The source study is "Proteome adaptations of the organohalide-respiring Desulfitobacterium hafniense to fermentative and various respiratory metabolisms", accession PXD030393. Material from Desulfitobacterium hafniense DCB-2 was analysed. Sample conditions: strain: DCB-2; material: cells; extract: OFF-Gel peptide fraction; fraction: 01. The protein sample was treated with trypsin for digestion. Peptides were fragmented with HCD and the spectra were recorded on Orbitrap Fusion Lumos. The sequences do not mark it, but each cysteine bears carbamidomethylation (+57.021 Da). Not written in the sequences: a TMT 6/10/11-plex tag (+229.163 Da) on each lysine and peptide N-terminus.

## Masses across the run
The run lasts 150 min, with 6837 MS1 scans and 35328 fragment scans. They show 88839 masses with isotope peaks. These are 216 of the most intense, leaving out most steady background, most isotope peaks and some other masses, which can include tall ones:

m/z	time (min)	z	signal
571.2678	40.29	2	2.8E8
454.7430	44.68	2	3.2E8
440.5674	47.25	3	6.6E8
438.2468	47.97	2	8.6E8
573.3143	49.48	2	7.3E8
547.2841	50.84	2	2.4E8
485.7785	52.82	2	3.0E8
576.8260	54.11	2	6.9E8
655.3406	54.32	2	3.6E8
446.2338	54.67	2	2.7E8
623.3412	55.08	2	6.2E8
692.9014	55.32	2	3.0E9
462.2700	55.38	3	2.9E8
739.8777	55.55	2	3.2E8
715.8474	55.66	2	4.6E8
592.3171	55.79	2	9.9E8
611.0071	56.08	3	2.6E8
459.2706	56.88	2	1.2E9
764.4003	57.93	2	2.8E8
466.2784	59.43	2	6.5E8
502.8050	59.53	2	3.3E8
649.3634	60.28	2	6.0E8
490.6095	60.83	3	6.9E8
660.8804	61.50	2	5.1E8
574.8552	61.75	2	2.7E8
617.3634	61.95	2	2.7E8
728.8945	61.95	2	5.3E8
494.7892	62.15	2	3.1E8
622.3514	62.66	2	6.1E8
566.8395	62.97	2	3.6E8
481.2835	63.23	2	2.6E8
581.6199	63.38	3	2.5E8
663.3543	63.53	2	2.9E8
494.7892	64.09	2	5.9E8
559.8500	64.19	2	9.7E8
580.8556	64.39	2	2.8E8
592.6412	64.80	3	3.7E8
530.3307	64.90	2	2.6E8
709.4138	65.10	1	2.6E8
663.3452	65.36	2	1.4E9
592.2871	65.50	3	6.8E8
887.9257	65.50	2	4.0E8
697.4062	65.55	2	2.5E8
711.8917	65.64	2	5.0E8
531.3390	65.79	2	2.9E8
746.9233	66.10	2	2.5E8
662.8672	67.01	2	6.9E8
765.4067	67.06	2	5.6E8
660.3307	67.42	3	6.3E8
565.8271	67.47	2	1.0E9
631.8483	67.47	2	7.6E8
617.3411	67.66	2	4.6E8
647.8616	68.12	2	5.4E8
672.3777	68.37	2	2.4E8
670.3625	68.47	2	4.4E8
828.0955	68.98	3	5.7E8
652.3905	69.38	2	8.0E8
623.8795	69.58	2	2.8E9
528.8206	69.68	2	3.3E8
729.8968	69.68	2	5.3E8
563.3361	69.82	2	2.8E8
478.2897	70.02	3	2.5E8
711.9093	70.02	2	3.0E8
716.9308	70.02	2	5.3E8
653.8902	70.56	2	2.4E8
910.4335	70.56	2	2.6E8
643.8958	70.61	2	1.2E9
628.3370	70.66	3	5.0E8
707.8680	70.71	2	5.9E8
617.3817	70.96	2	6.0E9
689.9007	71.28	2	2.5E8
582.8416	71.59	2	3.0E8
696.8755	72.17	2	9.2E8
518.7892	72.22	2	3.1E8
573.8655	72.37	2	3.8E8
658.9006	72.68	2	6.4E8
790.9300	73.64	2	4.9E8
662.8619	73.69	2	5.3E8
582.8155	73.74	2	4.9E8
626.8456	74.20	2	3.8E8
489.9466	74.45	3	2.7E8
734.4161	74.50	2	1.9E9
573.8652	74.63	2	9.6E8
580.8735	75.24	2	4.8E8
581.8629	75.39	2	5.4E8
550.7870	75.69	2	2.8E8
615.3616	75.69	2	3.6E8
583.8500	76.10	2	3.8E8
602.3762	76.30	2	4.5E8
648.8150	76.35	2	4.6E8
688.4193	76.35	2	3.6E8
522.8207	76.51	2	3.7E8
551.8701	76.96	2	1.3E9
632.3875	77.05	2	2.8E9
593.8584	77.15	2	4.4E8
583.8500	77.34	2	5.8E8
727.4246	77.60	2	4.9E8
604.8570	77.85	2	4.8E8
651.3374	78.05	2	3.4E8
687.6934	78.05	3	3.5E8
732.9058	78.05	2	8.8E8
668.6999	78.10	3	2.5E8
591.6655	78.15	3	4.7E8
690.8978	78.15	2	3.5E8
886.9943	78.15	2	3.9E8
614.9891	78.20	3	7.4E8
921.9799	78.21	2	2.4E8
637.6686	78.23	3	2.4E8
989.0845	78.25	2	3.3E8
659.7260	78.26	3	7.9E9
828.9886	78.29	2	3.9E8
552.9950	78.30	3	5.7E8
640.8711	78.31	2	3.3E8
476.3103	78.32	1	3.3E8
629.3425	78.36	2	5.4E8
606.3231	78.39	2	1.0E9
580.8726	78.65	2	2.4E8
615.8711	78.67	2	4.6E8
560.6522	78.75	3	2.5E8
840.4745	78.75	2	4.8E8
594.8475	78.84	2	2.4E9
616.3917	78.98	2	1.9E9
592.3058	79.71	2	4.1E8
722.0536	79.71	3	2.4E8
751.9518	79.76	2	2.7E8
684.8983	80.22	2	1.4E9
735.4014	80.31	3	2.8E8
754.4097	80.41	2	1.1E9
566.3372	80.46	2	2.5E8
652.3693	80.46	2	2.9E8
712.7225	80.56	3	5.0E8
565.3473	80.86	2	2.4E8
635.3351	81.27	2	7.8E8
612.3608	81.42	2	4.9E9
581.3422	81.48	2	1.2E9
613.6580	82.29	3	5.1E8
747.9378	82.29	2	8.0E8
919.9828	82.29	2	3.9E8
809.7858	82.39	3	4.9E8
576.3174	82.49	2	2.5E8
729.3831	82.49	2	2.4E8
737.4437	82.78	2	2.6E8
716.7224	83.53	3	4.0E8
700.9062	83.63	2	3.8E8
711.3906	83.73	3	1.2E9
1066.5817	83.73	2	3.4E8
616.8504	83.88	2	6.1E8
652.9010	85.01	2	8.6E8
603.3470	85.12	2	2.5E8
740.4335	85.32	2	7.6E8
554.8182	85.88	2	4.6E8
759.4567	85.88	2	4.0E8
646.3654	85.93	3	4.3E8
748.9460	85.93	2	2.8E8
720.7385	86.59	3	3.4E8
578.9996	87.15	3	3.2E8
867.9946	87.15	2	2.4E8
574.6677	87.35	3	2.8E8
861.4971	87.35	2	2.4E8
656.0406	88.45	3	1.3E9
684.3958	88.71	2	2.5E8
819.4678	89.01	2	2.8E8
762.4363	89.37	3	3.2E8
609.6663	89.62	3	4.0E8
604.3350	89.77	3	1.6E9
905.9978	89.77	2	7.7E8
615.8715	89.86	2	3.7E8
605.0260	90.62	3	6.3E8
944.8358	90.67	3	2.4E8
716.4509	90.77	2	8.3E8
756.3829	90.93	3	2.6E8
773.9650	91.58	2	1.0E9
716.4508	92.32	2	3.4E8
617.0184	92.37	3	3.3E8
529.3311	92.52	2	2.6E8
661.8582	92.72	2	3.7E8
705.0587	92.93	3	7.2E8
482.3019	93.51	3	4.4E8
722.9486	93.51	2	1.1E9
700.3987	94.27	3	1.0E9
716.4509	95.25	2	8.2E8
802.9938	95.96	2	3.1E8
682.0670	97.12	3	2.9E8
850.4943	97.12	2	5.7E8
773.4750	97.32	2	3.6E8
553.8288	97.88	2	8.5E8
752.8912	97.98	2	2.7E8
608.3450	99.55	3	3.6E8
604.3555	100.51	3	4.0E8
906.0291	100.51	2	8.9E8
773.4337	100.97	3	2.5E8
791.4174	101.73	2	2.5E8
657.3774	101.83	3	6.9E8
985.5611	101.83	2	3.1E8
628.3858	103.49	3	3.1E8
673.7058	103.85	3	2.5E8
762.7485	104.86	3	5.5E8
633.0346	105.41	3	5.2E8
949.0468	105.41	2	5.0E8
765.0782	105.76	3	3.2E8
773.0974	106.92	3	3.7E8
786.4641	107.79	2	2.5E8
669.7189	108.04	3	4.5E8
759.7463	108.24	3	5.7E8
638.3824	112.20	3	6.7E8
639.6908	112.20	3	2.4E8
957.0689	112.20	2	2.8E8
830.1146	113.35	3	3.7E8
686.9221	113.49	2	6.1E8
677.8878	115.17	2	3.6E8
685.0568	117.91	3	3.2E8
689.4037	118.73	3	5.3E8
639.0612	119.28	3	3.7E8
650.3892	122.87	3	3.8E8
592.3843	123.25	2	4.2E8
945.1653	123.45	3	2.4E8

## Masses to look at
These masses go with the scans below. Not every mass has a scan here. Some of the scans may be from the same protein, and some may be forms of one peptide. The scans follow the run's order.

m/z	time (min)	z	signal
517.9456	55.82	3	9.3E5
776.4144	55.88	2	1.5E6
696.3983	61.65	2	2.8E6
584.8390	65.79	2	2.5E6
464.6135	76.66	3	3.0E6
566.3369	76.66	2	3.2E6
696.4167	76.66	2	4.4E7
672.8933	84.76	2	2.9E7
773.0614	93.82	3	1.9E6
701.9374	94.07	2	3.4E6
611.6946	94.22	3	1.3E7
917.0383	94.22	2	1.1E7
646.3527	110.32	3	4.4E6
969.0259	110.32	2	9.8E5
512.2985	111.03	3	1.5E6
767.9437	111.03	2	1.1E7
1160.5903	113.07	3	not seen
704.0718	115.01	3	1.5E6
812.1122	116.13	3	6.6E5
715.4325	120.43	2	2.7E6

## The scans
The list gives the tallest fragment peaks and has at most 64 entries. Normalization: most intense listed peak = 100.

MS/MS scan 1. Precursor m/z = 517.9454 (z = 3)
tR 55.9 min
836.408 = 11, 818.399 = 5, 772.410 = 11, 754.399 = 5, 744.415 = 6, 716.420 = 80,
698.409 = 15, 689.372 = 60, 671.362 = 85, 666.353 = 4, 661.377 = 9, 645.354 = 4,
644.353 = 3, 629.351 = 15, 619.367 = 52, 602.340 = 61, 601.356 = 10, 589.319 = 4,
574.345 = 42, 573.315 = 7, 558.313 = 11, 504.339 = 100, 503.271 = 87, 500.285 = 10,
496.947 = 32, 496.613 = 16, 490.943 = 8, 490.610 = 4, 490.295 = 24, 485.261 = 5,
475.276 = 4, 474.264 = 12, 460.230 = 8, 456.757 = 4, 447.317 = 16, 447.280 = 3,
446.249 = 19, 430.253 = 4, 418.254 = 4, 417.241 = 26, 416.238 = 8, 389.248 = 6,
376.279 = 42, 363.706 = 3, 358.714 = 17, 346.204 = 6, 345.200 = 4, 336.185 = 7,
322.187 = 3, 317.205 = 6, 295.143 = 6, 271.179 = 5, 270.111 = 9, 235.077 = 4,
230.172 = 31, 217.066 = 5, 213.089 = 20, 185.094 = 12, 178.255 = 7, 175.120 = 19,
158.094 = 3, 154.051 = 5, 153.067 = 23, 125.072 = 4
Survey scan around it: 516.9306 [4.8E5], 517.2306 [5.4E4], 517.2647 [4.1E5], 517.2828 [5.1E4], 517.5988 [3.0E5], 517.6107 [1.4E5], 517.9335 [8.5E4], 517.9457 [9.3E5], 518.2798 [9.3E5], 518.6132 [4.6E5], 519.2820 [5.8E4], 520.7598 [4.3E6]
Best candidate: SEGVSM(+15.99)PDGAK
Chance of being right: 0.99
Alternatives: nothing close
From: AzlC family protein (Dhaf_3541, B8FQ98)
Fragment annotation: y3 504.339, b3 503.271, b5-H2O 671.362, y5 716.420, b4 602.340, b5 689.372, y4 619.367, y1 376.279, a4 574.345, tag ion 230.172, internal-PD 213.089, b2 446.249, y5++ 358.714, precursor-CH4SO+++ 496.613, y2 447.317, y5-H2O 698.409, internal-PD-CO 185.094, b6-CH4SO 772.410, b6 836.408, y4-H2O 601.356, internal-PDG 270.111, a5 661.377, b1 317.205, b6-H2O 818.399, b3-H2O 485.261, internal-SM(+15.99)-H2O 217.066, internal-SM(+15.99) 235.077, a2 418.254, a3 475.276
Probably co-isolated: EAQAM(+15.99)EALGNNR (3+, m/z 516.93): y1 175.120, b2 430.253, y4 460.230, b3 558.313, y5 573.315, b4 629.351, y6 644.353

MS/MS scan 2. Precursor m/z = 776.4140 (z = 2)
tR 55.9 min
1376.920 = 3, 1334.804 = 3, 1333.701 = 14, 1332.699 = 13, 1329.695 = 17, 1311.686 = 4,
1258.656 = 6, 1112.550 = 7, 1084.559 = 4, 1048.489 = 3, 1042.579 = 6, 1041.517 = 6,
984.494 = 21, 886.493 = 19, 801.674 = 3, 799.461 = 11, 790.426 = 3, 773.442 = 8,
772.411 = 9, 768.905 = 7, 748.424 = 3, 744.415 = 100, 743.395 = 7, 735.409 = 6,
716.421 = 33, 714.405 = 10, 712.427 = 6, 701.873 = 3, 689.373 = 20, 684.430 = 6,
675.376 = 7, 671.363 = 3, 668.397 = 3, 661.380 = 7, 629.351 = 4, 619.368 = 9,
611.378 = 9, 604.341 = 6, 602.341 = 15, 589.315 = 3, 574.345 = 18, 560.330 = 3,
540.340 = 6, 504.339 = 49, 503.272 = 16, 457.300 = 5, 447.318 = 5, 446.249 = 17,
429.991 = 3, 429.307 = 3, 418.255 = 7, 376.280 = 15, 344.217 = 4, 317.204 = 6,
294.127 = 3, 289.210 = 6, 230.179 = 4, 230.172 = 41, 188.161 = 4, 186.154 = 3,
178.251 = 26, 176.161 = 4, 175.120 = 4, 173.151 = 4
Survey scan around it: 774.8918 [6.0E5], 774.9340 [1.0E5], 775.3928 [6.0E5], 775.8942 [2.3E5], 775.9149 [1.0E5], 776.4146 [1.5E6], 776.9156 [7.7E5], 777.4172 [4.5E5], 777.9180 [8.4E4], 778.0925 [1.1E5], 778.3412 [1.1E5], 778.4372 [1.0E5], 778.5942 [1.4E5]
The same neutral mass as scan 1, at another charge and at about the same time. The peaks in common include scan 1's b3, b4, b5, y1, y2, y3, y4 and y5.
Best candidate: SEGVSM(+15.99)PDGAK
Chance of being right: 0.99
Alternatives: nothing close
From: AzlC family protein (Dhaf_3541, B8FQ98)
Fragment annotation: precursor-CH4SO++ 744.415, y3 504.339, tag ion 230.172, y5 716.421, b8-CH4SO 984.494, b5 689.373, y7-CH4SO 886.493, a4 574.345, b2 446.249, b3 503.272, y1 376.280, b4 602.341, y6-CH4SO 799.461, y4 619.368, b6-CH4SO 772.411, a5 661.380, a2 418.255, b10-CH4SO 1112.550, a1 289.210, b9-CH4SO 1041.517, y9-CH4SO 1042.579, b1 317.204, y2 447.318, y2-H2O 429.307, b8 1048.489, b5-H2O 671.363

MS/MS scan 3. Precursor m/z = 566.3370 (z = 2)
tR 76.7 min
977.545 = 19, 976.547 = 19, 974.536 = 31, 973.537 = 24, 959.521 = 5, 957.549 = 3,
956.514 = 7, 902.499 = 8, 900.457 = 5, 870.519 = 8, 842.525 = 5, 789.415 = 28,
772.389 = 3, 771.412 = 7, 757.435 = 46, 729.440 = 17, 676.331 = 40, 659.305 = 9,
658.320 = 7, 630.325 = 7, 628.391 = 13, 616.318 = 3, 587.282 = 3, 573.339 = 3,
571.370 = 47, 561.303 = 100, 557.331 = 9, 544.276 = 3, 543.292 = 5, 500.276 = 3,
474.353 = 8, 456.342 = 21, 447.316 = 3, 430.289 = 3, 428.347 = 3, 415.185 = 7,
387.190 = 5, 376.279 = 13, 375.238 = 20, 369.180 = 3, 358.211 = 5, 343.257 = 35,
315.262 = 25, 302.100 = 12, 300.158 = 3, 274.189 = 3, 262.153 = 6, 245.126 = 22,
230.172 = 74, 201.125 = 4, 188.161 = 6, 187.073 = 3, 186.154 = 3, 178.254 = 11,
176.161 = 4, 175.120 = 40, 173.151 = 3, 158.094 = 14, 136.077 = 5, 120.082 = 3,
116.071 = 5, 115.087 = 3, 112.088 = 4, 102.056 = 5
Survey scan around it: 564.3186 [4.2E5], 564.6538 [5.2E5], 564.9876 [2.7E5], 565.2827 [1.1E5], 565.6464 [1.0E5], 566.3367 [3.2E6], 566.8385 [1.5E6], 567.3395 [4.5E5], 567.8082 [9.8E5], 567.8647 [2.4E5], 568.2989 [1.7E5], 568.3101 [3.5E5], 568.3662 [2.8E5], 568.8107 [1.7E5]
Best candidate: ILN(+0.98)GEISR
Chance of being right: 0.99
Alternatives: nothing close
From: Transcriptional regulator, GntR family (Dhaf_0297, B8G0U5)
Fragment annotation: y5 561.303, tag ion 230.172, b3 571.370, b5 757.435, y6 676.331, y1 175.120, b1 343.257, y7 789.415, a1 315.262, y2-NH3 245.126, b2 456.342, y3 375.238, a5 729.440, y1-NH3 158.094, b4 628.391, internal-N(+0.98)GE 302.100, y6-NH3 659.305, precursor-H2O++ 557.331, b6 870.519, y6-H2O 658.320, internal-LN(+0.98)GE 415.185, y7-H2O 771.412, y2 262.153, y3-NH3 358.211, imm E 102.056, y5-H2O 543.292, a6 842.525, internal-GEIS 387.190, imm R-NH3 112.088, internal-IS 201.125, y5-NH3 544.276, y7-NH3 772.389, a2 428.347, b7 957.549, internal-GE 187.073, internal-GEI 300.158

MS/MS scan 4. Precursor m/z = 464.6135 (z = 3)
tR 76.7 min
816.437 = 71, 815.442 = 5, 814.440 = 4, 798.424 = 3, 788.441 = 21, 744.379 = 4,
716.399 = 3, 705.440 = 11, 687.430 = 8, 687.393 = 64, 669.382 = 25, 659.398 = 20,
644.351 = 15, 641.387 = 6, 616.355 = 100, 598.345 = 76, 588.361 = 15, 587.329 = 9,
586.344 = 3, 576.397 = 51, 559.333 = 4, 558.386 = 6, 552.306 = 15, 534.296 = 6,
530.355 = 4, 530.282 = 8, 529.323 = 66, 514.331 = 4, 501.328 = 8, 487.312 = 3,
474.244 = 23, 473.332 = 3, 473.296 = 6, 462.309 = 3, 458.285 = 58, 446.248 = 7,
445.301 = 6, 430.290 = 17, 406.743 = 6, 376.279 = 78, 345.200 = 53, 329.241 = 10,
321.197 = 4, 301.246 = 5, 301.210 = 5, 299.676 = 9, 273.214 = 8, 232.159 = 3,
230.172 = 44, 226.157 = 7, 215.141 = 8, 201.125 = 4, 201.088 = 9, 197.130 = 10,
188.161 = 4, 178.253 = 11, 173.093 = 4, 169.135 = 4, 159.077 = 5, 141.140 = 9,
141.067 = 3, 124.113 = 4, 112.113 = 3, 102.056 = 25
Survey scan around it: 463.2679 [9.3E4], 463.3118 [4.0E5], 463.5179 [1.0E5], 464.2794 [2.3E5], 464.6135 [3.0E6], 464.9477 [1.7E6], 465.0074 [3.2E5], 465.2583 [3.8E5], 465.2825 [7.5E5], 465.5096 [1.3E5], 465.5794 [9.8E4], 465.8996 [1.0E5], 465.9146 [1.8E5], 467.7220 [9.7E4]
Best candidate: DIASAELSK
Chance of being right: 0.99
Alternatives: nothing close
From: 3-isopropylmalate dehydratase large subunit (leuC, Q24XT4)
Fragment annotation: b4 616.355, y1 376.279, b4-H2O 598.345, b6 816.437, b3 529.323, b5 687.393, b2 458.285, b1 345.200, y3 576.397, tag ion 230.172, b5-H2O 669.382, imm E 102.056, a6 788.441, a5 659.398, a2 430.290, a4 588.361, y4 705.440, internal-AE 201.088, a3 501.328, y4-H2O 687.430, y2-H2O 445.301, y3-H2O 558.386, internal-AS 159.077, internal-AE-CO 173.093, internal-LS 201.125, internal-AS-H2O 141.067, b6-H2O 798.424, y2++ 232.159

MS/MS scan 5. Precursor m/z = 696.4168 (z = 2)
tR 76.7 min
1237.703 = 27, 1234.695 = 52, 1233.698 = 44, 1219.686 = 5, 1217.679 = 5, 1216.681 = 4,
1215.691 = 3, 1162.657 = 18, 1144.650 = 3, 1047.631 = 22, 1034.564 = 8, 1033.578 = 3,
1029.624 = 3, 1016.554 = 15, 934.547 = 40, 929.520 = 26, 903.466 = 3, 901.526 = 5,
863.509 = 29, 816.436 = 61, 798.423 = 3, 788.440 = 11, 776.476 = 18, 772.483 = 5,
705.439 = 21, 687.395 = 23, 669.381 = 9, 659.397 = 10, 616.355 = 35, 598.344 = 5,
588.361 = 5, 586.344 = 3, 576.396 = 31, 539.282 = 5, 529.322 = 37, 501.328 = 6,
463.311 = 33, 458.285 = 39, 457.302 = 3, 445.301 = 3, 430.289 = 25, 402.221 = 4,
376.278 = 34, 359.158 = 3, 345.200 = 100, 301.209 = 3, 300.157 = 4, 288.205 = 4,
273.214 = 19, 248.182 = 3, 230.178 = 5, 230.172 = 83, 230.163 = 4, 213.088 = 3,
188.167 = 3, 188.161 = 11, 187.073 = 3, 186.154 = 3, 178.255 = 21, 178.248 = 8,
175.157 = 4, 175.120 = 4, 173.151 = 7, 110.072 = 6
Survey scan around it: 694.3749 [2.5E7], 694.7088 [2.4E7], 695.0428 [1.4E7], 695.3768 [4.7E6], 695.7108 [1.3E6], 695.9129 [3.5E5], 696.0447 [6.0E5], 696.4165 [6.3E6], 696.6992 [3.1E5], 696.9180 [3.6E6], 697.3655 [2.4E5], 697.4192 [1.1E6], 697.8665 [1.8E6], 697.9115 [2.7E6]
Same neutral mass as scan 4, at another charge and at about the same time. Shared peaks include scan 4's b2, b3, b4, b5, b6, y1, y3 and y4.
Best candidate: DIASAELSK
Chance of being right: 0.99
Alternatives: nothing close
From: 3-isopropylmalate dehydratase large subunit (leuC, Q24XT4)
Fragment annotation: b1 345.200, tag ion 230.172, b6 816.436, y7 934.547, b2 458.285, b3 529.322, b4 616.355, y1 376.278, y2 463.311, y3 576.396, y6 863.509, b7 929.520, a2 430.289, b5 687.395, y8 1047.631, y4 705.439, y5 776.476, b8 1016.554, a6 788.440, a5 659.397, b5-H2O 669.381, a3 501.328, a4 588.361, b4-H2O 598.344, a7 901.526, internal-ASAE 359.158, y2-H2O 445.301, y8-H2O 1029.624, b6-H2O 798.423

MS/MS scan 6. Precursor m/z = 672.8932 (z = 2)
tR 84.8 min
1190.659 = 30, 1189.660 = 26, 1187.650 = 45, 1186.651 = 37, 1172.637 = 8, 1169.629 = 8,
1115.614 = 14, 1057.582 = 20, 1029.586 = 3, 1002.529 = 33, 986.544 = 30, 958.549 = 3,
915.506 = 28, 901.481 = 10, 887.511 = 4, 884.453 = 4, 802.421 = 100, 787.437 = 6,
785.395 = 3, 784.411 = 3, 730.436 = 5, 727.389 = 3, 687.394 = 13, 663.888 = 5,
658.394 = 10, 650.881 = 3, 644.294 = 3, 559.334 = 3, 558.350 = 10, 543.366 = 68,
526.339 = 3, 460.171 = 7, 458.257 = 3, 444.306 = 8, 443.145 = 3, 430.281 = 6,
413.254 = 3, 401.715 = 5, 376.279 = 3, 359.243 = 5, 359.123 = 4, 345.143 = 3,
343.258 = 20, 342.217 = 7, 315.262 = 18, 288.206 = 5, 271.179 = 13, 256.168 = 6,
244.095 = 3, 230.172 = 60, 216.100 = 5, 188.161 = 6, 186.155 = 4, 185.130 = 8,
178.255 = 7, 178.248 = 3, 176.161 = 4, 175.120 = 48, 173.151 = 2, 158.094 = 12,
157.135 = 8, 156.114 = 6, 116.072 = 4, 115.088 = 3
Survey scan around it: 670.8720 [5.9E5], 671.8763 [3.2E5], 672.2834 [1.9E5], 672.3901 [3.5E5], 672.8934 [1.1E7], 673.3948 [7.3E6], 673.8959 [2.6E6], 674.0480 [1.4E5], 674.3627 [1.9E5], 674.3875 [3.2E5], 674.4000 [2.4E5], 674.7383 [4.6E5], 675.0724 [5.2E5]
Best candidate: LTNEDLAALR
Chance of being right: 0.99
Alternatives: nothing close
From: Transcriptional regulator, GntR family (Dhaf_0297, B8G0U5)
Fragment annotation: b5 802.421, y5 543.366, tag ion 230.172, y1 175.120, y9 1002.529, b7 986.544, b6 915.506, b1 343.258, b8 1057.582, a1 315.262, y2-NH3 271.179, b4 687.394, y1-NH3 158.094, y6 658.394, y8 901.481, b3 558.350, b2 444.306, internal-LA 185.130, internal-LA-CO 157.135, y3-NH3 342.217, internal-TNED 460.171, y7 787.437, y4 430.281, internal-LAA 256.168, y2 288.206, precursor-H2O++ 663.888, y3 359.243, internal-TN 216.100, a6 887.511, y8-NH3 884.453, internal-NED 359.123, y4-NH3 413.254, internal-NE 244.095, a7 958.549, internal-TNE 345.143, a8 1029.586, b5-NH3 785.395, b5-H2O 784.411, y5-NH3 526.339

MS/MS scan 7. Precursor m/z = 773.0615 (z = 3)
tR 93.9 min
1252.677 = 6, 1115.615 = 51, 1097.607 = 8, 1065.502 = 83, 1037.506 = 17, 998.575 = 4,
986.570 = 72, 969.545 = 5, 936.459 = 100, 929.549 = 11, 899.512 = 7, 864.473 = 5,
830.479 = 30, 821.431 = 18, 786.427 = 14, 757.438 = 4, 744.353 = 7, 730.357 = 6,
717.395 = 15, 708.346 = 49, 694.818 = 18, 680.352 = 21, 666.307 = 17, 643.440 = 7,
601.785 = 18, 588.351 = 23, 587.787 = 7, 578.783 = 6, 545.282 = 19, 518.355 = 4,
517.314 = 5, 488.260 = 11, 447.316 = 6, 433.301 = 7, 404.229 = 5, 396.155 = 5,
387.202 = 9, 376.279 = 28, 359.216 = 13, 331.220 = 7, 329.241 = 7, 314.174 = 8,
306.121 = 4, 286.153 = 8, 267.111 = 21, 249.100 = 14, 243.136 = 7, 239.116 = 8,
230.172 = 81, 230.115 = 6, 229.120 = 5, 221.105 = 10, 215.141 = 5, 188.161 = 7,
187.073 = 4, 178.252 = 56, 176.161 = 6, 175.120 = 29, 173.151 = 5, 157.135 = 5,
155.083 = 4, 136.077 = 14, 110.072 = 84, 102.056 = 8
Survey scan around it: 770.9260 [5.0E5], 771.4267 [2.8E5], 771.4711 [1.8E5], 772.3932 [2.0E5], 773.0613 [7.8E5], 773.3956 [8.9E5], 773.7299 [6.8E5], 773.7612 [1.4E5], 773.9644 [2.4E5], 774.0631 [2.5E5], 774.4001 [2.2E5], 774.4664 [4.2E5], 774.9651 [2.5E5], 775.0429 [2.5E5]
Best candidate: EEGYLDEHEGVLEALTQR
Chance of being right: 0.99
Alternatives: nothing close
From: Transcriptional regulator, GntR family (Dhaf_0297, B8G0U5)
Fragment annotation: b6 936.459, imm H 110.072, b7 1065.502, tag ion 230.172, y9 986.570, y10 1115.615, b4 708.346, y7 830.479, y1 175.120, y5 588.351, a4 680.352, internal-EH 267.111, b3 545.282, b8++ 601.785, b5 821.431, b10++ 694.818, b9++ 666.307, a7 1037.506, y6 717.395, imm Y 136.077, internal-EH-H2O 249.100, b1 359.216, y8 929.549, b2 488.260, y3-NH3 387.202, internal-LEA 314.174, y10-H2O 1097.607, y2-NH3 286.153, internal-EH-CO 239.116, imm E 102.056, internal-LE 243.136, b11++ 744.353, a1 331.220, y11 1252.677, internal-TQ 230.115, y3 404.229, internal-LT 215.141, internal-LD 229.120, y4 517.314, internal-EHE 396.155, y9-NH3 969.545, internal-EG 187.073

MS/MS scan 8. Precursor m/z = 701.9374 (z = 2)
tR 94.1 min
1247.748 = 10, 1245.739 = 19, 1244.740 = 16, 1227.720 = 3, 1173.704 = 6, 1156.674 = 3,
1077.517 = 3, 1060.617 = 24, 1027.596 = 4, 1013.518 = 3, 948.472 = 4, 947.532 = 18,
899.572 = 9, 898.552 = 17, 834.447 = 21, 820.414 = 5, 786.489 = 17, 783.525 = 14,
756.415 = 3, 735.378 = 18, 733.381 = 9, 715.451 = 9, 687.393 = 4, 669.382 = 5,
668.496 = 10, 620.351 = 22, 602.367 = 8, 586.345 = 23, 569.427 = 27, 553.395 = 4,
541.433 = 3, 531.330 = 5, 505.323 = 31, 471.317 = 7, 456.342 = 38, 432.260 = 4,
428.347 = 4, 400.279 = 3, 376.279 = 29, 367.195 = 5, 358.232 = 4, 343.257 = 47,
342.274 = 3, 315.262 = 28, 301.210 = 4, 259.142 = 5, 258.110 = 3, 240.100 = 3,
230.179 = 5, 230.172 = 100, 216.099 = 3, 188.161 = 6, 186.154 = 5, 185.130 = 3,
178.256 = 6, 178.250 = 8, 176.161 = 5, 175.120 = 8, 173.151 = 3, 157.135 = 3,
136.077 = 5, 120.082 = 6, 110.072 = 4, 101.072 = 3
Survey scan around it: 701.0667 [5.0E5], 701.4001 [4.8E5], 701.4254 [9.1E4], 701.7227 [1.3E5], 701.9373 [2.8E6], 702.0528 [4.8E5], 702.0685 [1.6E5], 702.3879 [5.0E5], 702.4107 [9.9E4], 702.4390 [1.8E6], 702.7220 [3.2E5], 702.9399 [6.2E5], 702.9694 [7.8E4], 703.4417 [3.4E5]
Best candidate: ILLVDDEK
Chance of being right: 0.99
Alternatives: nothing close
From: Stage 0 sporulation protein A homolog (Dhaf_1367, B8G2A5)
Fragment annotation: tag ion 230.172, b1 343.257, b2 456.342, y2 505.323, y1 376.279, a1 315.262, b3 569.427, y7 1060.617, y3 620.351, y5 834.447, y6 947.532, y4 735.378, b6 898.552, b5 783.525, b4 668.496, a2 428.347, b7 1027.596, a3 541.433

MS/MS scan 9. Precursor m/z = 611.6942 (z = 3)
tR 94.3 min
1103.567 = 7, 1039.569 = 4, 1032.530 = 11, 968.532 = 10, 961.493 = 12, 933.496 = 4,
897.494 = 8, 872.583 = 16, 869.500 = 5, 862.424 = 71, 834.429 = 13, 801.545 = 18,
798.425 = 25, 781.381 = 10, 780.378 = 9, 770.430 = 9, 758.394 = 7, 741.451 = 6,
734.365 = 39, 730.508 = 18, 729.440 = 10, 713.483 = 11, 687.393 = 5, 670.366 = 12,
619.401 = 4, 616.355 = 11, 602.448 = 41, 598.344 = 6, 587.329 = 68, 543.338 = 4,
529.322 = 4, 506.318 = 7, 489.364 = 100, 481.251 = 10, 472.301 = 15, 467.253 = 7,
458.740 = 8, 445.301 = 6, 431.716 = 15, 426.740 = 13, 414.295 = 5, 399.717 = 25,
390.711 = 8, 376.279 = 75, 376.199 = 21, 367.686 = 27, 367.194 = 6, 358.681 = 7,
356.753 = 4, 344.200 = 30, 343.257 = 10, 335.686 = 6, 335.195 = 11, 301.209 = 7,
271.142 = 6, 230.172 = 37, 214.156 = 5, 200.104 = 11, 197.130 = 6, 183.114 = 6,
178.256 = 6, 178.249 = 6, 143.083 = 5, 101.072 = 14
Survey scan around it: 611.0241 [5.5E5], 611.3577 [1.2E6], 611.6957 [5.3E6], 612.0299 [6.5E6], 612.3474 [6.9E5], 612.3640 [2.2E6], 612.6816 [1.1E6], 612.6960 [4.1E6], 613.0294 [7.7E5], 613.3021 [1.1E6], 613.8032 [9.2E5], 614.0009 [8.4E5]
Best candidate: LEDM(+15.99)QVAAQILK
Chance of being right: 0.99
Alternatives: nothing close
From: 3-isopropylmalate dehydratase large subunit (leuC, Q24XT4)
Fragment annotation: y2 489.364, y1 376.279, b5 862.424, b3 587.329, y3 602.448, b4 734.365, tag ion 230.172, b5-CH4SO 798.425, y4 730.508, y5 801.545, y6 872.583, b2 472.301, imm Q 101.072, a5 834.429, b6 961.493, b4-CH4SO 670.366, y4-NH3 713.483, internal-AQ 200.104, b7 1032.530, b7-CH4SO 968.532, b1 343.257, b6-CH4SO 897.494, b8 1103.567, internal-AAQ 271.142, internal-AA 143.083, b8-CH4SO 1039.569, a6 933.496

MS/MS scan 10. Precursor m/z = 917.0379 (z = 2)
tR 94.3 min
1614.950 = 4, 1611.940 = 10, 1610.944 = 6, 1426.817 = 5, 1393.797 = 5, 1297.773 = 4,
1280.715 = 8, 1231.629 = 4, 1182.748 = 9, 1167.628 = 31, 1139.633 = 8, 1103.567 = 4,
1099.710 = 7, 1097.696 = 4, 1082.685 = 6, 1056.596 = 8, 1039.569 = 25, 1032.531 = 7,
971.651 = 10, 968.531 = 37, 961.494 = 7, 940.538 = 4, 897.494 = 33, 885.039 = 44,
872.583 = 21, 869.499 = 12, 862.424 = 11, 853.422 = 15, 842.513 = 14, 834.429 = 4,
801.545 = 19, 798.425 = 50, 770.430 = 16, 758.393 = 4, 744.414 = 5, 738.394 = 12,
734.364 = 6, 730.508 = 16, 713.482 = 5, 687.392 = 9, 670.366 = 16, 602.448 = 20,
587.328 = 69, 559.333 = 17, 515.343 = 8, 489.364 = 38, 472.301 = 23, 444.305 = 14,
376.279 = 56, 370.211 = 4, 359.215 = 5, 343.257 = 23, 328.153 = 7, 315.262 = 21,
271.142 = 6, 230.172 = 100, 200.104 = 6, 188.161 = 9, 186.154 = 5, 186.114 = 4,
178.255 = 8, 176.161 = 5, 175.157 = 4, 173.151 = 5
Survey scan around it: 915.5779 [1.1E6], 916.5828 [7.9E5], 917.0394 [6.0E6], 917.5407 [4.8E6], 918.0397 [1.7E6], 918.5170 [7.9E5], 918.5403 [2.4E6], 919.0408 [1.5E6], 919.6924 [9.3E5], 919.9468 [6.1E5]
The same neutral mass as scan 9, at another charge and at about the same time. Shared peaks include that scan's b7, b8, y1, y2, y3, y4, y5 and y6.
Best candidate: LEDM(+15.99)QVAAQILK
Chance of being right: 0.99
Alternatives: nothing close
From: 3-isopropylmalate dehydratase large subunit (leuC, Q24XT4)
Fragment annotation: tag ion 230.172, b3 587.328, y1 376.279, b5-CH4SO 798.425, precursor-CH4SO++ 885.039, y2 489.364, b7-CH4SO 968.531, b6-CH4SO 897.494, b9-CH4SO 1167.628, b8-CH4SO 1039.569, b1 343.257, b2 472.301, a1 315.262, y6 872.583, y3 602.448, y5 801.545, a3 559.333, y4 730.508, b4-CH4SO 670.366, a2 444.305, b5 862.424, y7 971.651, y9-CH4SO 1182.748, b10-CH4SO 1280.715, y8 1099.710, b7 1032.531, b6 961.494, internal-AQ 200.104, b4 734.364, y8-NH3 1082.685, internal-AAQ 271.142, y11-CH4SO 1426.817, y4-NH3 713.482, b11-CH4SO 1393.797, y10-CH4SO 1297.773, b8 1103.567, b9 1231.629, internal-QVAA 370.211, a5 834.429

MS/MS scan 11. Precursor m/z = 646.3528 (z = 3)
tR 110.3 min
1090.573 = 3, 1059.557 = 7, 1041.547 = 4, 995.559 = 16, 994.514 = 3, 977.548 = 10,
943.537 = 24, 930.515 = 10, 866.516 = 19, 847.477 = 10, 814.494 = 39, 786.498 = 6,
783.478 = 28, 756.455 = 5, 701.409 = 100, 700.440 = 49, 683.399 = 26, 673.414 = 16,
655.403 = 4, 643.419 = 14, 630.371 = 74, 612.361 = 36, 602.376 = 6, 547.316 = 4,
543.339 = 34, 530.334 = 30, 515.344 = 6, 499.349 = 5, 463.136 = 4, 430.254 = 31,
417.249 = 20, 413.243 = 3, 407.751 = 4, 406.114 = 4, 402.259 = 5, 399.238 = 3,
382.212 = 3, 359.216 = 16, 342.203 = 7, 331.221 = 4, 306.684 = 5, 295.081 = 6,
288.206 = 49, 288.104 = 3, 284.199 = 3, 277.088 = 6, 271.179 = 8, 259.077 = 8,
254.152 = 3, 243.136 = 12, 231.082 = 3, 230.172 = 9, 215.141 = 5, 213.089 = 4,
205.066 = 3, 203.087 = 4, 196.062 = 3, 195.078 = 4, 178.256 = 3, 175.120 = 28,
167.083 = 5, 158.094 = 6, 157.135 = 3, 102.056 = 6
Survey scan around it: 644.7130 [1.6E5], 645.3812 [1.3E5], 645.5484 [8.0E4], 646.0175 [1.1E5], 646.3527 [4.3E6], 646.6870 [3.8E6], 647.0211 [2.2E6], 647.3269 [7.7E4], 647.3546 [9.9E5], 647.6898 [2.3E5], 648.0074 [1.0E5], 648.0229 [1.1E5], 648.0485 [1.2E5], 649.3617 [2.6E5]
Best candidate: EALSALEM(+15.99)M(+15.99)GLLEIR
Chance of being right: 0.99
Alternatives: nothing close
From: GntR domain protein (Dhaf_3405, B8FPJ1)
Fragment annotation: b5 701.409, b4 630.371, y2 288.206, y6 700.440, b6 814.494, b4-H2O 612.361, b3 543.339, b2 430.254, y4 530.334, y7-CH4SO 783.478, y1 175.120, b5-H2O 683.399, b7 943.537, y3 417.249, b1 359.216, a5 673.414, y5 643.419, internal-LE 243.136, y8-CH4SO 930.515, y7 847.477, tag ion 230.172, internal-EM(+15.99)-H2O 259.077, y2-NH3 271.179, y9-CH4SO 1059.557, y1-NH3 158.094, imm E 102.056, a4 602.376, internal-EM(+15.99) 277.088, a3 515.344, a6 786.498, internal-M(+15.99)M(+15.99) 295.081, internal-LE-CO 215.141, a2 402.259, a1 331.221, y8 994.514, internal-M(+15.99)G 205.066, internal-GLLE 413.243, internal-GLL 284.199, b8 1090.573, y3-H2O 399.238

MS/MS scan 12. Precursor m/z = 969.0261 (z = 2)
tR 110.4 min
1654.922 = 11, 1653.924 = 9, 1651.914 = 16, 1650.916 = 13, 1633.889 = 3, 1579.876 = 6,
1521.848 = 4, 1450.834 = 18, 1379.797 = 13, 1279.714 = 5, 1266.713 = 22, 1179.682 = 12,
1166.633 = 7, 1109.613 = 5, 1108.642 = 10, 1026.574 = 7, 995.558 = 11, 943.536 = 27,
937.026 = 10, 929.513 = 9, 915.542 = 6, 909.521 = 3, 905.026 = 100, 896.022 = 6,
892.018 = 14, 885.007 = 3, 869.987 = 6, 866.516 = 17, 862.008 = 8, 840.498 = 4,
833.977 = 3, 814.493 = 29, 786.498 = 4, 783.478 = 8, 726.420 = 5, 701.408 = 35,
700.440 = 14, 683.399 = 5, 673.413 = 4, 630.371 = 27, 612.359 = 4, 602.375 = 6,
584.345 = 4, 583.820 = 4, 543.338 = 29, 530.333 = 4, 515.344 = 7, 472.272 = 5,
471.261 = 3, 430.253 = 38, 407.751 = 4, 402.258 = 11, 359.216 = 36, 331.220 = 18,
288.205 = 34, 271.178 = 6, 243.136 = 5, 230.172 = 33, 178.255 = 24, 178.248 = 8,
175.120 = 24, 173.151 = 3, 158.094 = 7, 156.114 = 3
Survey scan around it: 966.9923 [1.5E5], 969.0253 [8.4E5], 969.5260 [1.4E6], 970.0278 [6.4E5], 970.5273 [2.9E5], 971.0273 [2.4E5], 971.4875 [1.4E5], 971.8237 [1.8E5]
Same neutral mass as scan 11, in a different charge state and at about the same time. Shared peaks include that scan's b4, b5, b6, b7, y1, y2, y4 and y6.
Best candidate: EALSALEM(+15.99)M(+15.99)GLLEIR
Chance of being right: 0.99
Alternatives: nothing close
From: GntR domain protein (Dhaf_3405, B8FPJ1)
Fragment annotation: b2 430.253, b1 359.216, b5 701.408, y2 288.205, tag ion 230.172, b6 814.493, b3 543.338, b7 943.536, b4 630.371, y1 175.120, a1 331.220, y6 700.440, a2 402.258, precursor-CH4SO++ 937.026, y7-CH4SO 783.478, y1-NH3 158.094, a3 515.344, b8-CH4SO 1026.574, a7 915.542, y2-NH3 271.178, a4 602.375, b5-H2O 683.399, internal-LE 243.136, a6 786.498, b4-H2O 612.359, a5 673.413, y4 530.333

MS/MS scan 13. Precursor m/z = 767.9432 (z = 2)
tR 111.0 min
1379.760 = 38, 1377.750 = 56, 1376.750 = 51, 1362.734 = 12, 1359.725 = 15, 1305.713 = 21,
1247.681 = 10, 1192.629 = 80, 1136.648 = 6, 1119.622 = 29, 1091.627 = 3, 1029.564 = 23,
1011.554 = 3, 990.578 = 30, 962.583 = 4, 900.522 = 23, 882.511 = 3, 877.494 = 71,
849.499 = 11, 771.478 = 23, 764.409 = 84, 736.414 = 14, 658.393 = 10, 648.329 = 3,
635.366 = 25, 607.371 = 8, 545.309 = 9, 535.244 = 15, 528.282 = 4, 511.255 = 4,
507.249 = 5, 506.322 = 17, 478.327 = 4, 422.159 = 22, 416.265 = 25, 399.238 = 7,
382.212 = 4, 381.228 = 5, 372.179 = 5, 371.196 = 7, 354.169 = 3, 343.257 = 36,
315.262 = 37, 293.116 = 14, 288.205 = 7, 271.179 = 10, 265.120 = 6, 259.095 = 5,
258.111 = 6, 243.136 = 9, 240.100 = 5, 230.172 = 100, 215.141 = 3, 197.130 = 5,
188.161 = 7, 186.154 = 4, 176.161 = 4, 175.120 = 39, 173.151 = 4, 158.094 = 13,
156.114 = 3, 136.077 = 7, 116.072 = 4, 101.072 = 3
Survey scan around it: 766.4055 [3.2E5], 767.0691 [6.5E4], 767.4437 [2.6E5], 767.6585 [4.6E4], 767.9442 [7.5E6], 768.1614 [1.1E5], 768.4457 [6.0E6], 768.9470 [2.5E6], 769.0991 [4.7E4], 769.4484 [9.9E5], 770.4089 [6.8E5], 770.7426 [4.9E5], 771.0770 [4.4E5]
Best candidate: IYEEIIEQIR
Chance of being right: 0.99
Alternatives: nothing close
From: GntR domain protein (Dhaf_3405, B8FPJ1)
Fragment annotation: tag ion 230.172, b4 764.409, y9 1192.629, b5 877.494, y1 175.120, a1 315.262, b1 343.257, b6 990.578, b7 1119.622, b3 635.366, y3 416.265, y7 900.522, y6 771.478, y8 1029.564, internal-YEE 422.159, b2 506.322, internal-YEEI 535.244, internal-YE 293.116, a4 736.414, y1-NH3 158.094, a5 849.499, b8 1247.681, y2-NH3 271.179, y5 658.393, y4 545.309, internal-EI 243.136, a3 607.371, internal-IEQ 371.196, imm Y 136.077, y2 288.205, y3-NH3 399.238, internal-EQ 258.111, internal-YE-CO 265.120, internal-EQ-H2O 240.100, internal-EE 259.095, internal-EEI 372.179, a2 478.327, y4-NH3 528.282, a6 962.583, internal-EI-CO 215.141, imm Q 101.072, a7 1091.627, y8-H2O 1011.554, y7-H2O 882.511, internal-EEI-H2O 354.169

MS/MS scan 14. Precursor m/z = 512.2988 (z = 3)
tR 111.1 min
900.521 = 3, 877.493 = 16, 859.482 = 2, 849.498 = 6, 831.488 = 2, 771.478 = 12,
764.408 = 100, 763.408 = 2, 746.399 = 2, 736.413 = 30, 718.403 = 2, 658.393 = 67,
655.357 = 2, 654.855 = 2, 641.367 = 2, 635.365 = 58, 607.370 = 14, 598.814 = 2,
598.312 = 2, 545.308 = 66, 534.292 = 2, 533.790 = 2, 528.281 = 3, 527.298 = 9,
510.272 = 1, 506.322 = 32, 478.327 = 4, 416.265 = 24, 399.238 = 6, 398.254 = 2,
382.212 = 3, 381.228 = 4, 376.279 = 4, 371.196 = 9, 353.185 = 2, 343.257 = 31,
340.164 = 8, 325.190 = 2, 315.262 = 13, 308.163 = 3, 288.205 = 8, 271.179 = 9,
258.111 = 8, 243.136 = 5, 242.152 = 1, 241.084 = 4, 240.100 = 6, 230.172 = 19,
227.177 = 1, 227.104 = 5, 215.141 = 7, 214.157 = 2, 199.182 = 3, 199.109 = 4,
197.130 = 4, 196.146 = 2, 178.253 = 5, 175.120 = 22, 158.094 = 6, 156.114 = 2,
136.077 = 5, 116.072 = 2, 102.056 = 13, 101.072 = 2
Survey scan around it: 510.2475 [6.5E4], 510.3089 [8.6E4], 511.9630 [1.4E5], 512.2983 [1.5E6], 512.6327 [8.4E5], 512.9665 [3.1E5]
The same neutral mass as scan 13, in a different charge state and at about the same time. Recurring here: that scan's b5, y1, y2, y3, y4, y5, y6 and y7.
Best candidate: IYEEIIEQIR
Chance of being right: 0.99
Alternatives: nothing close
From: GntR domain protein (Dhaf_3405, B8FPJ1)
Fragment annotation: b4 764.408, y5 658.393, y4 545.308, b3 635.365, b2 506.322, b1 343.257, a4 736.413, y3 416.265, y1 175.120, tag ion 230.172, b5 877.493, a3 607.370, a1 315.262, imm E 102.056, y6 771.478, y2-NH3 271.179, y4-H2O 527.298, internal-IEQ 371.196, internal-EQ 258.111, y2 288.205, internal-EI-CO 215.141, y1-NH3 158.094, internal-EQ-H2O 240.100, a5 849.498, y3-NH3 399.238, imm Y 136.077, internal-EI 243.136, a2 478.327, internal-II-CO 199.182, y7 900.521, y4-NH3 528.281, y3-H2O 398.254, internal-QI-CO 214.157, internal-IEQ-H2O 353.185, y5-NH3 641.367, b4-H2O 746.399, imm Q 101.072, b5-H2O 859.482, internal-QI 242.152, internal-II 227.177

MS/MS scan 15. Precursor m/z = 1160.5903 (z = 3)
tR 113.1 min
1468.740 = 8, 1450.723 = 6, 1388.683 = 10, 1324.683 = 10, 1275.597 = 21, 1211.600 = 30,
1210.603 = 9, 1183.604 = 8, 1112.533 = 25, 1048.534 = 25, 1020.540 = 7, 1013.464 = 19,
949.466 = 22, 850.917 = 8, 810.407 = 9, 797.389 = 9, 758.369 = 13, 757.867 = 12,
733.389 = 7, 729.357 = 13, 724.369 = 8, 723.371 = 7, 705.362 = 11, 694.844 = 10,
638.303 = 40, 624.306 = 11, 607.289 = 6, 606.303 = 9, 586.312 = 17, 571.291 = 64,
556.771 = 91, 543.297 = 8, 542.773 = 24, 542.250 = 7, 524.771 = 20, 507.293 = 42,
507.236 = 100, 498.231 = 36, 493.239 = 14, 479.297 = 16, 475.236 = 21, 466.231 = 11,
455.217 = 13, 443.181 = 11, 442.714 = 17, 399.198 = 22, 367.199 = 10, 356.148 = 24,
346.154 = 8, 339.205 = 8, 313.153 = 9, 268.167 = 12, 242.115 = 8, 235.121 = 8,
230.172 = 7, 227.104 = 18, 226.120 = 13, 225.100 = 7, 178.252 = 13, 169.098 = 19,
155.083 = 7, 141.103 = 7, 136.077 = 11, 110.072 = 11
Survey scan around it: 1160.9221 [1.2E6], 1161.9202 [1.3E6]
Best candidate: M(+15.99)GHPESEVYLSGPAVAAASAVTGEISHPEEVL
Chance of being right: 0.90
Alternatives: nothing close
From: 3-isopropylmalate dehydratase large subunit (leuC, Q24XT4)
Fragment annotation: b7++ 507.236, b8++ 556.771, b3 571.291, b3-CH4SO 507.293, b9++ 638.303, b7-H2O++ 498.231, b9-CH4SO 1211.600, b8 1112.533, b8-CH4SO 1048.534, internal-PEE 356.148, b7-CH4SO 949.466, b5++ 399.198, b9 1275.597, internal-PA 169.098, b7 1013.464, internal-PE 227.104, y5 586.312, b6++ 442.714, internal-PEEV 455.217, b11-H2O++ 729.357, b12-H2O++ 13C 758.369, internal-GPA 226.120, b12-H2O++ 757.867, internal-PAV 268.167, y6-H2O 705.362, internal-PESE 443.181, imm H 110.072, imm Y 136.077, b10 1388.683, b10-CH4SO 1324.683, b10++ 694.844, b5 797.389, y11 1210.603, y7 810.407, internal-SGPA 313.153, b14++ 850.917, internal-SGP 242.115, internal-HP 235.121, internal-PAVA 339.205, a3 543.297, b12-CH4SO 1468.740, b5-CH4SO 733.389, internal-GP 155.083, y6 723.371, tag ion 230.172, internal-PESEV 542.250, internal-SH 225.100, internal-PA-CO 141.103

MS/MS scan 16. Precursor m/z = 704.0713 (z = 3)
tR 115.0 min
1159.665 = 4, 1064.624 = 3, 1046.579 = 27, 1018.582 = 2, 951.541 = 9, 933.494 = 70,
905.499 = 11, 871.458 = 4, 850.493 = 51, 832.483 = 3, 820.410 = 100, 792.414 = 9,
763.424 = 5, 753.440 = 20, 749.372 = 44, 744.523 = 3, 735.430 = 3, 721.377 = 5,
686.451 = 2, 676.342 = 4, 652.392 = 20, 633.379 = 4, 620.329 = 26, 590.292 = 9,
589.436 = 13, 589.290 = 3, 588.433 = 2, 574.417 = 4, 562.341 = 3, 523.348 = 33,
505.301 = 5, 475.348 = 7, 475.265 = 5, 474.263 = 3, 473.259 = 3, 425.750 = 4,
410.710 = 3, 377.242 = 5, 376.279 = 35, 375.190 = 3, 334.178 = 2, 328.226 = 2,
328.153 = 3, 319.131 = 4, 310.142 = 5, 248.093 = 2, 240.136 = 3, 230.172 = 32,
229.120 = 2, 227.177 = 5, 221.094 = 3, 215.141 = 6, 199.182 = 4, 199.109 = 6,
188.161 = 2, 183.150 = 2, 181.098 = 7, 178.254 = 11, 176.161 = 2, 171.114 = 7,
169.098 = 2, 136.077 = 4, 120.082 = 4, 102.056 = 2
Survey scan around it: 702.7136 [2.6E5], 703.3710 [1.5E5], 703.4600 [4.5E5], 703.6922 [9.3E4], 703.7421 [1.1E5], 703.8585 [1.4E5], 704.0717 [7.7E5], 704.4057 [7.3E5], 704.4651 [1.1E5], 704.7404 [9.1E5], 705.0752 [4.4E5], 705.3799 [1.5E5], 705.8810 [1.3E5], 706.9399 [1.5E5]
Best candidate: FQDEAILLTPTEFK
Chance of being right: 0.99
Alternatives: nothing close
From: Stage 0 sporulation protein A homolog (Dhaf_1367, B8G2A5)
Fragment annotation: b5 820.410, b6 933.494, y5 850.493, b4 749.372, y1 376.279, y2 523.348, tag ion 230.172, b7 1046.579, b3 620.329, y4 753.440, y3 652.392, a6 905.499, a5 792.414, y6 951.541, internal-TP-CO 171.114, internal-TP-H2O 181.098, internal-TP 199.109, internal-LT 215.141, a4 721.377, b2 505.301, internal-PTE-H2O 310.142, b1 377.242, internal-IL 227.177, imm F 120.082, internal-IL-CO 199.182, b8 1159.665, y5++ 425.750, y7 1064.624, internal-PTE 328.153, y4-H2O 735.430, y5-H2O 832.483, internal-LLT 328.226, a7 1018.582, imm E 102.056

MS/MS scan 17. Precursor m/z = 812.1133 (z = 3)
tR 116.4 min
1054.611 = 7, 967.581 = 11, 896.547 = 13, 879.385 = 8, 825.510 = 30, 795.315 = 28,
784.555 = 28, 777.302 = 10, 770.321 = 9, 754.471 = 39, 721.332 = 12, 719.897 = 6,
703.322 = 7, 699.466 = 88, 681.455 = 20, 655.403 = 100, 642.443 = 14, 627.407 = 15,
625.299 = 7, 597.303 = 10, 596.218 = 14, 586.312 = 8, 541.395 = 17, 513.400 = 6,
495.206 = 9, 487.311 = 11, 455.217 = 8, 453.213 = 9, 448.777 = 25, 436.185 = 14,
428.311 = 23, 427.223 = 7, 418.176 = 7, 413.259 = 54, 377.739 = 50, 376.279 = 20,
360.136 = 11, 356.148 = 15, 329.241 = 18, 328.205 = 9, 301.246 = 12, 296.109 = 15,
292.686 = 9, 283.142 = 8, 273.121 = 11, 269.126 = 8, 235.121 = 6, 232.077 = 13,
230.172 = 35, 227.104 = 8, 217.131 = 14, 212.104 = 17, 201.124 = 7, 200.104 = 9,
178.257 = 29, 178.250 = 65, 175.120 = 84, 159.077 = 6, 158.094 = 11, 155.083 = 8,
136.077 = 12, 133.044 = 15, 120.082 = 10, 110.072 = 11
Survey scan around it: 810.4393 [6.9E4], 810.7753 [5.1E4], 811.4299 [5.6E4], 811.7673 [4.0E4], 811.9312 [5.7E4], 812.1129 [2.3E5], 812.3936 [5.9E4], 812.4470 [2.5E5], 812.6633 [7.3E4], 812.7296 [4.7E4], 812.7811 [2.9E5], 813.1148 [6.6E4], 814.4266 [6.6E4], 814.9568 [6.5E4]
Best candidate: LSGPAVAAASAVTGEISHPEEVL
Chance of being right: 0.90
Alternatives: nothing close
From: 3-isopropylmalate dehydratase large subunit (leuC, Q24XT4)
Fragment annotation: b5 655.403, b6 754.471, tag ion 230.172, b7 825.510, a5 627.407, b8 896.547, imm H 110.072, b3 487.311, b9 967.581, y5 586.312, b10 1054.611

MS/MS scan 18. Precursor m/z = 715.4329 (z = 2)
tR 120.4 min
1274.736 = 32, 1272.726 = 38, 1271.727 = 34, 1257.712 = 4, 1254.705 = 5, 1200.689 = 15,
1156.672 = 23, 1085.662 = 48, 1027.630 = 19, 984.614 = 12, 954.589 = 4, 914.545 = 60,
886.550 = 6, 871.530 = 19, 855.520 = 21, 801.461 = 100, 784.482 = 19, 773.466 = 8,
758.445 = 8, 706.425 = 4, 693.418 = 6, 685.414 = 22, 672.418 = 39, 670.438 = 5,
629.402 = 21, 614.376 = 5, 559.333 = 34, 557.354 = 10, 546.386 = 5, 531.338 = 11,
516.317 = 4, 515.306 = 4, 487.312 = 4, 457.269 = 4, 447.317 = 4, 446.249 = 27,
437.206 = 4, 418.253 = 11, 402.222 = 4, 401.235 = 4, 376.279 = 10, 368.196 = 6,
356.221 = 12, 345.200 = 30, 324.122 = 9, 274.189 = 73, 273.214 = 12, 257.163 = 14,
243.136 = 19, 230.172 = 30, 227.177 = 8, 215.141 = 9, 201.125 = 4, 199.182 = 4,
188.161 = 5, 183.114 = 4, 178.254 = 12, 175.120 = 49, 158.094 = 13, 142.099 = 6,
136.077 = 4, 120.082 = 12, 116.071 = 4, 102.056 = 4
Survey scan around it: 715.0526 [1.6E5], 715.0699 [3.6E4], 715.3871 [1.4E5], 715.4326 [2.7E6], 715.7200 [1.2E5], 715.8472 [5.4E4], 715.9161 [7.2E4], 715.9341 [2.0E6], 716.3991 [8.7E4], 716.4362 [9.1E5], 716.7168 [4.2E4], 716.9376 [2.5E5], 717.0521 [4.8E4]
Best candidate: DTILELLEVR
Chance of being right: 0.99
Alternatives: nothing close
From: GntR domain protein (Dhaf_3405, B8FPJ1)
Fragment annotation: b5 801.461, y2 274.189, b6 914.545, y1 175.120, y9 1085.662, b4 672.418, b3 559.333, tag ion 230.172, b1 345.200, b2 446.249, b8 1156.672, y5 629.402, y7 871.530, internal-LE 243.136, b7 1027.630, y2-NH3 257.163, y1-NH3 158.094, y8 984.614, internal-ILE 356.221, a2 418.253, a3 531.338, internal-TI 215.141, a5 773.466, internal-IL 227.177, y6 758.445, a6 886.550, precursor-H2O++ 706.425, internal-IL-CO 199.182, y4 516.317, imm E 102.056, internal-TILE 457.269

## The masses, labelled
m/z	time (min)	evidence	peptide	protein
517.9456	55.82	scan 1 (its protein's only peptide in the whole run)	SEGVSM(+15.99)PDGAK	AzlC family protein (B8FQ98) (rests on one peptide)
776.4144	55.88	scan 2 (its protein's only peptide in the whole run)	SEGVSM(+15.99)PDGAK	AzlC family protein (B8FQ98) (rests on one peptide)
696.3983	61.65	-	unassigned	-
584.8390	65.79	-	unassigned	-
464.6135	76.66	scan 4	DIASAELSK	leuC
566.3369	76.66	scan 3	ILN(+0.98)GEISR	Transcriptional regulator, GntR family (B8G0U5)
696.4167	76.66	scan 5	DIASAELSK	leuC
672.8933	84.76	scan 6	LTNEDLAALR	Transcriptional regulator, GntR family (B8G0U5)
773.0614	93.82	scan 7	EEGYLDEHEGVLEALTQR	Transcriptional regulator, GntR family (B8G0U5)
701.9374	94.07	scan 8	ILLVDDEK	Stage 0 sporulation protein A homolog (B8G2A5)
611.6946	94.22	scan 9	LEDM(+15.99)QVAAQILK	leuC
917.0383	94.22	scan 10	LEDM(+15.99)QVAAQILK	leuC
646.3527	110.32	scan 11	EALSALEM(+15.99)M(+15.99)GLLEIR	GntR domain protein (B8FPJ1)
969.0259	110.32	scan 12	EALSALEM(+15.99)M(+15.99)GLLEIR	GntR domain protein (B8FPJ1)
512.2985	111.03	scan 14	IYEEIIEQIR	GntR domain protein (B8FPJ1)
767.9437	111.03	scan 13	IYEEIIEQIR	GntR domain protein (B8FPJ1)
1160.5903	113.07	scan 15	M(+15.99)GHPESEVYLSGPAVAAASAVTGEISHPEEVL	leuC
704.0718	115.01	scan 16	FQDEAILLTPTEFK	Stage 0 sporulation protein A homolog (B8G2A5)
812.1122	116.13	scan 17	LSGPAVAAASAVTGEISHPEEVL	leuC
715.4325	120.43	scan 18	DTILELLEVR	GntR domain protein (B8FPJ1)

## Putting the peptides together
- Scans 3, 6 and 7: 3 peptides of Transcriptional regulator, GntR family (Dhaf_0297, B8G0U5). These scans cover residues 22-29, 101-110 and 173-190 of its 220 residues.
- Scans 4, 5, 9, 10, 15 and 17: 4 peptides of 3-isopropylmalate dehydratase large subunit (leuC, Q24XT4). These scans cover residues 72-80, 306-317 and 390-421 of its 421 residues.
- Scans 8 and 16: 2 peptides of Stage 0 sporulation protein A homolog (Dhaf_1367, B8G2A5). These scans cover residues 3-10 and 146-159 of its 230 residues.
- Scans 11, 12, 13, 14 and 18: 3 peptides of GntR domain protein (Dhaf_3405, B8FPJ1). These scans cover residues 11-20, 53-67 and 95-104 of its 239 residues.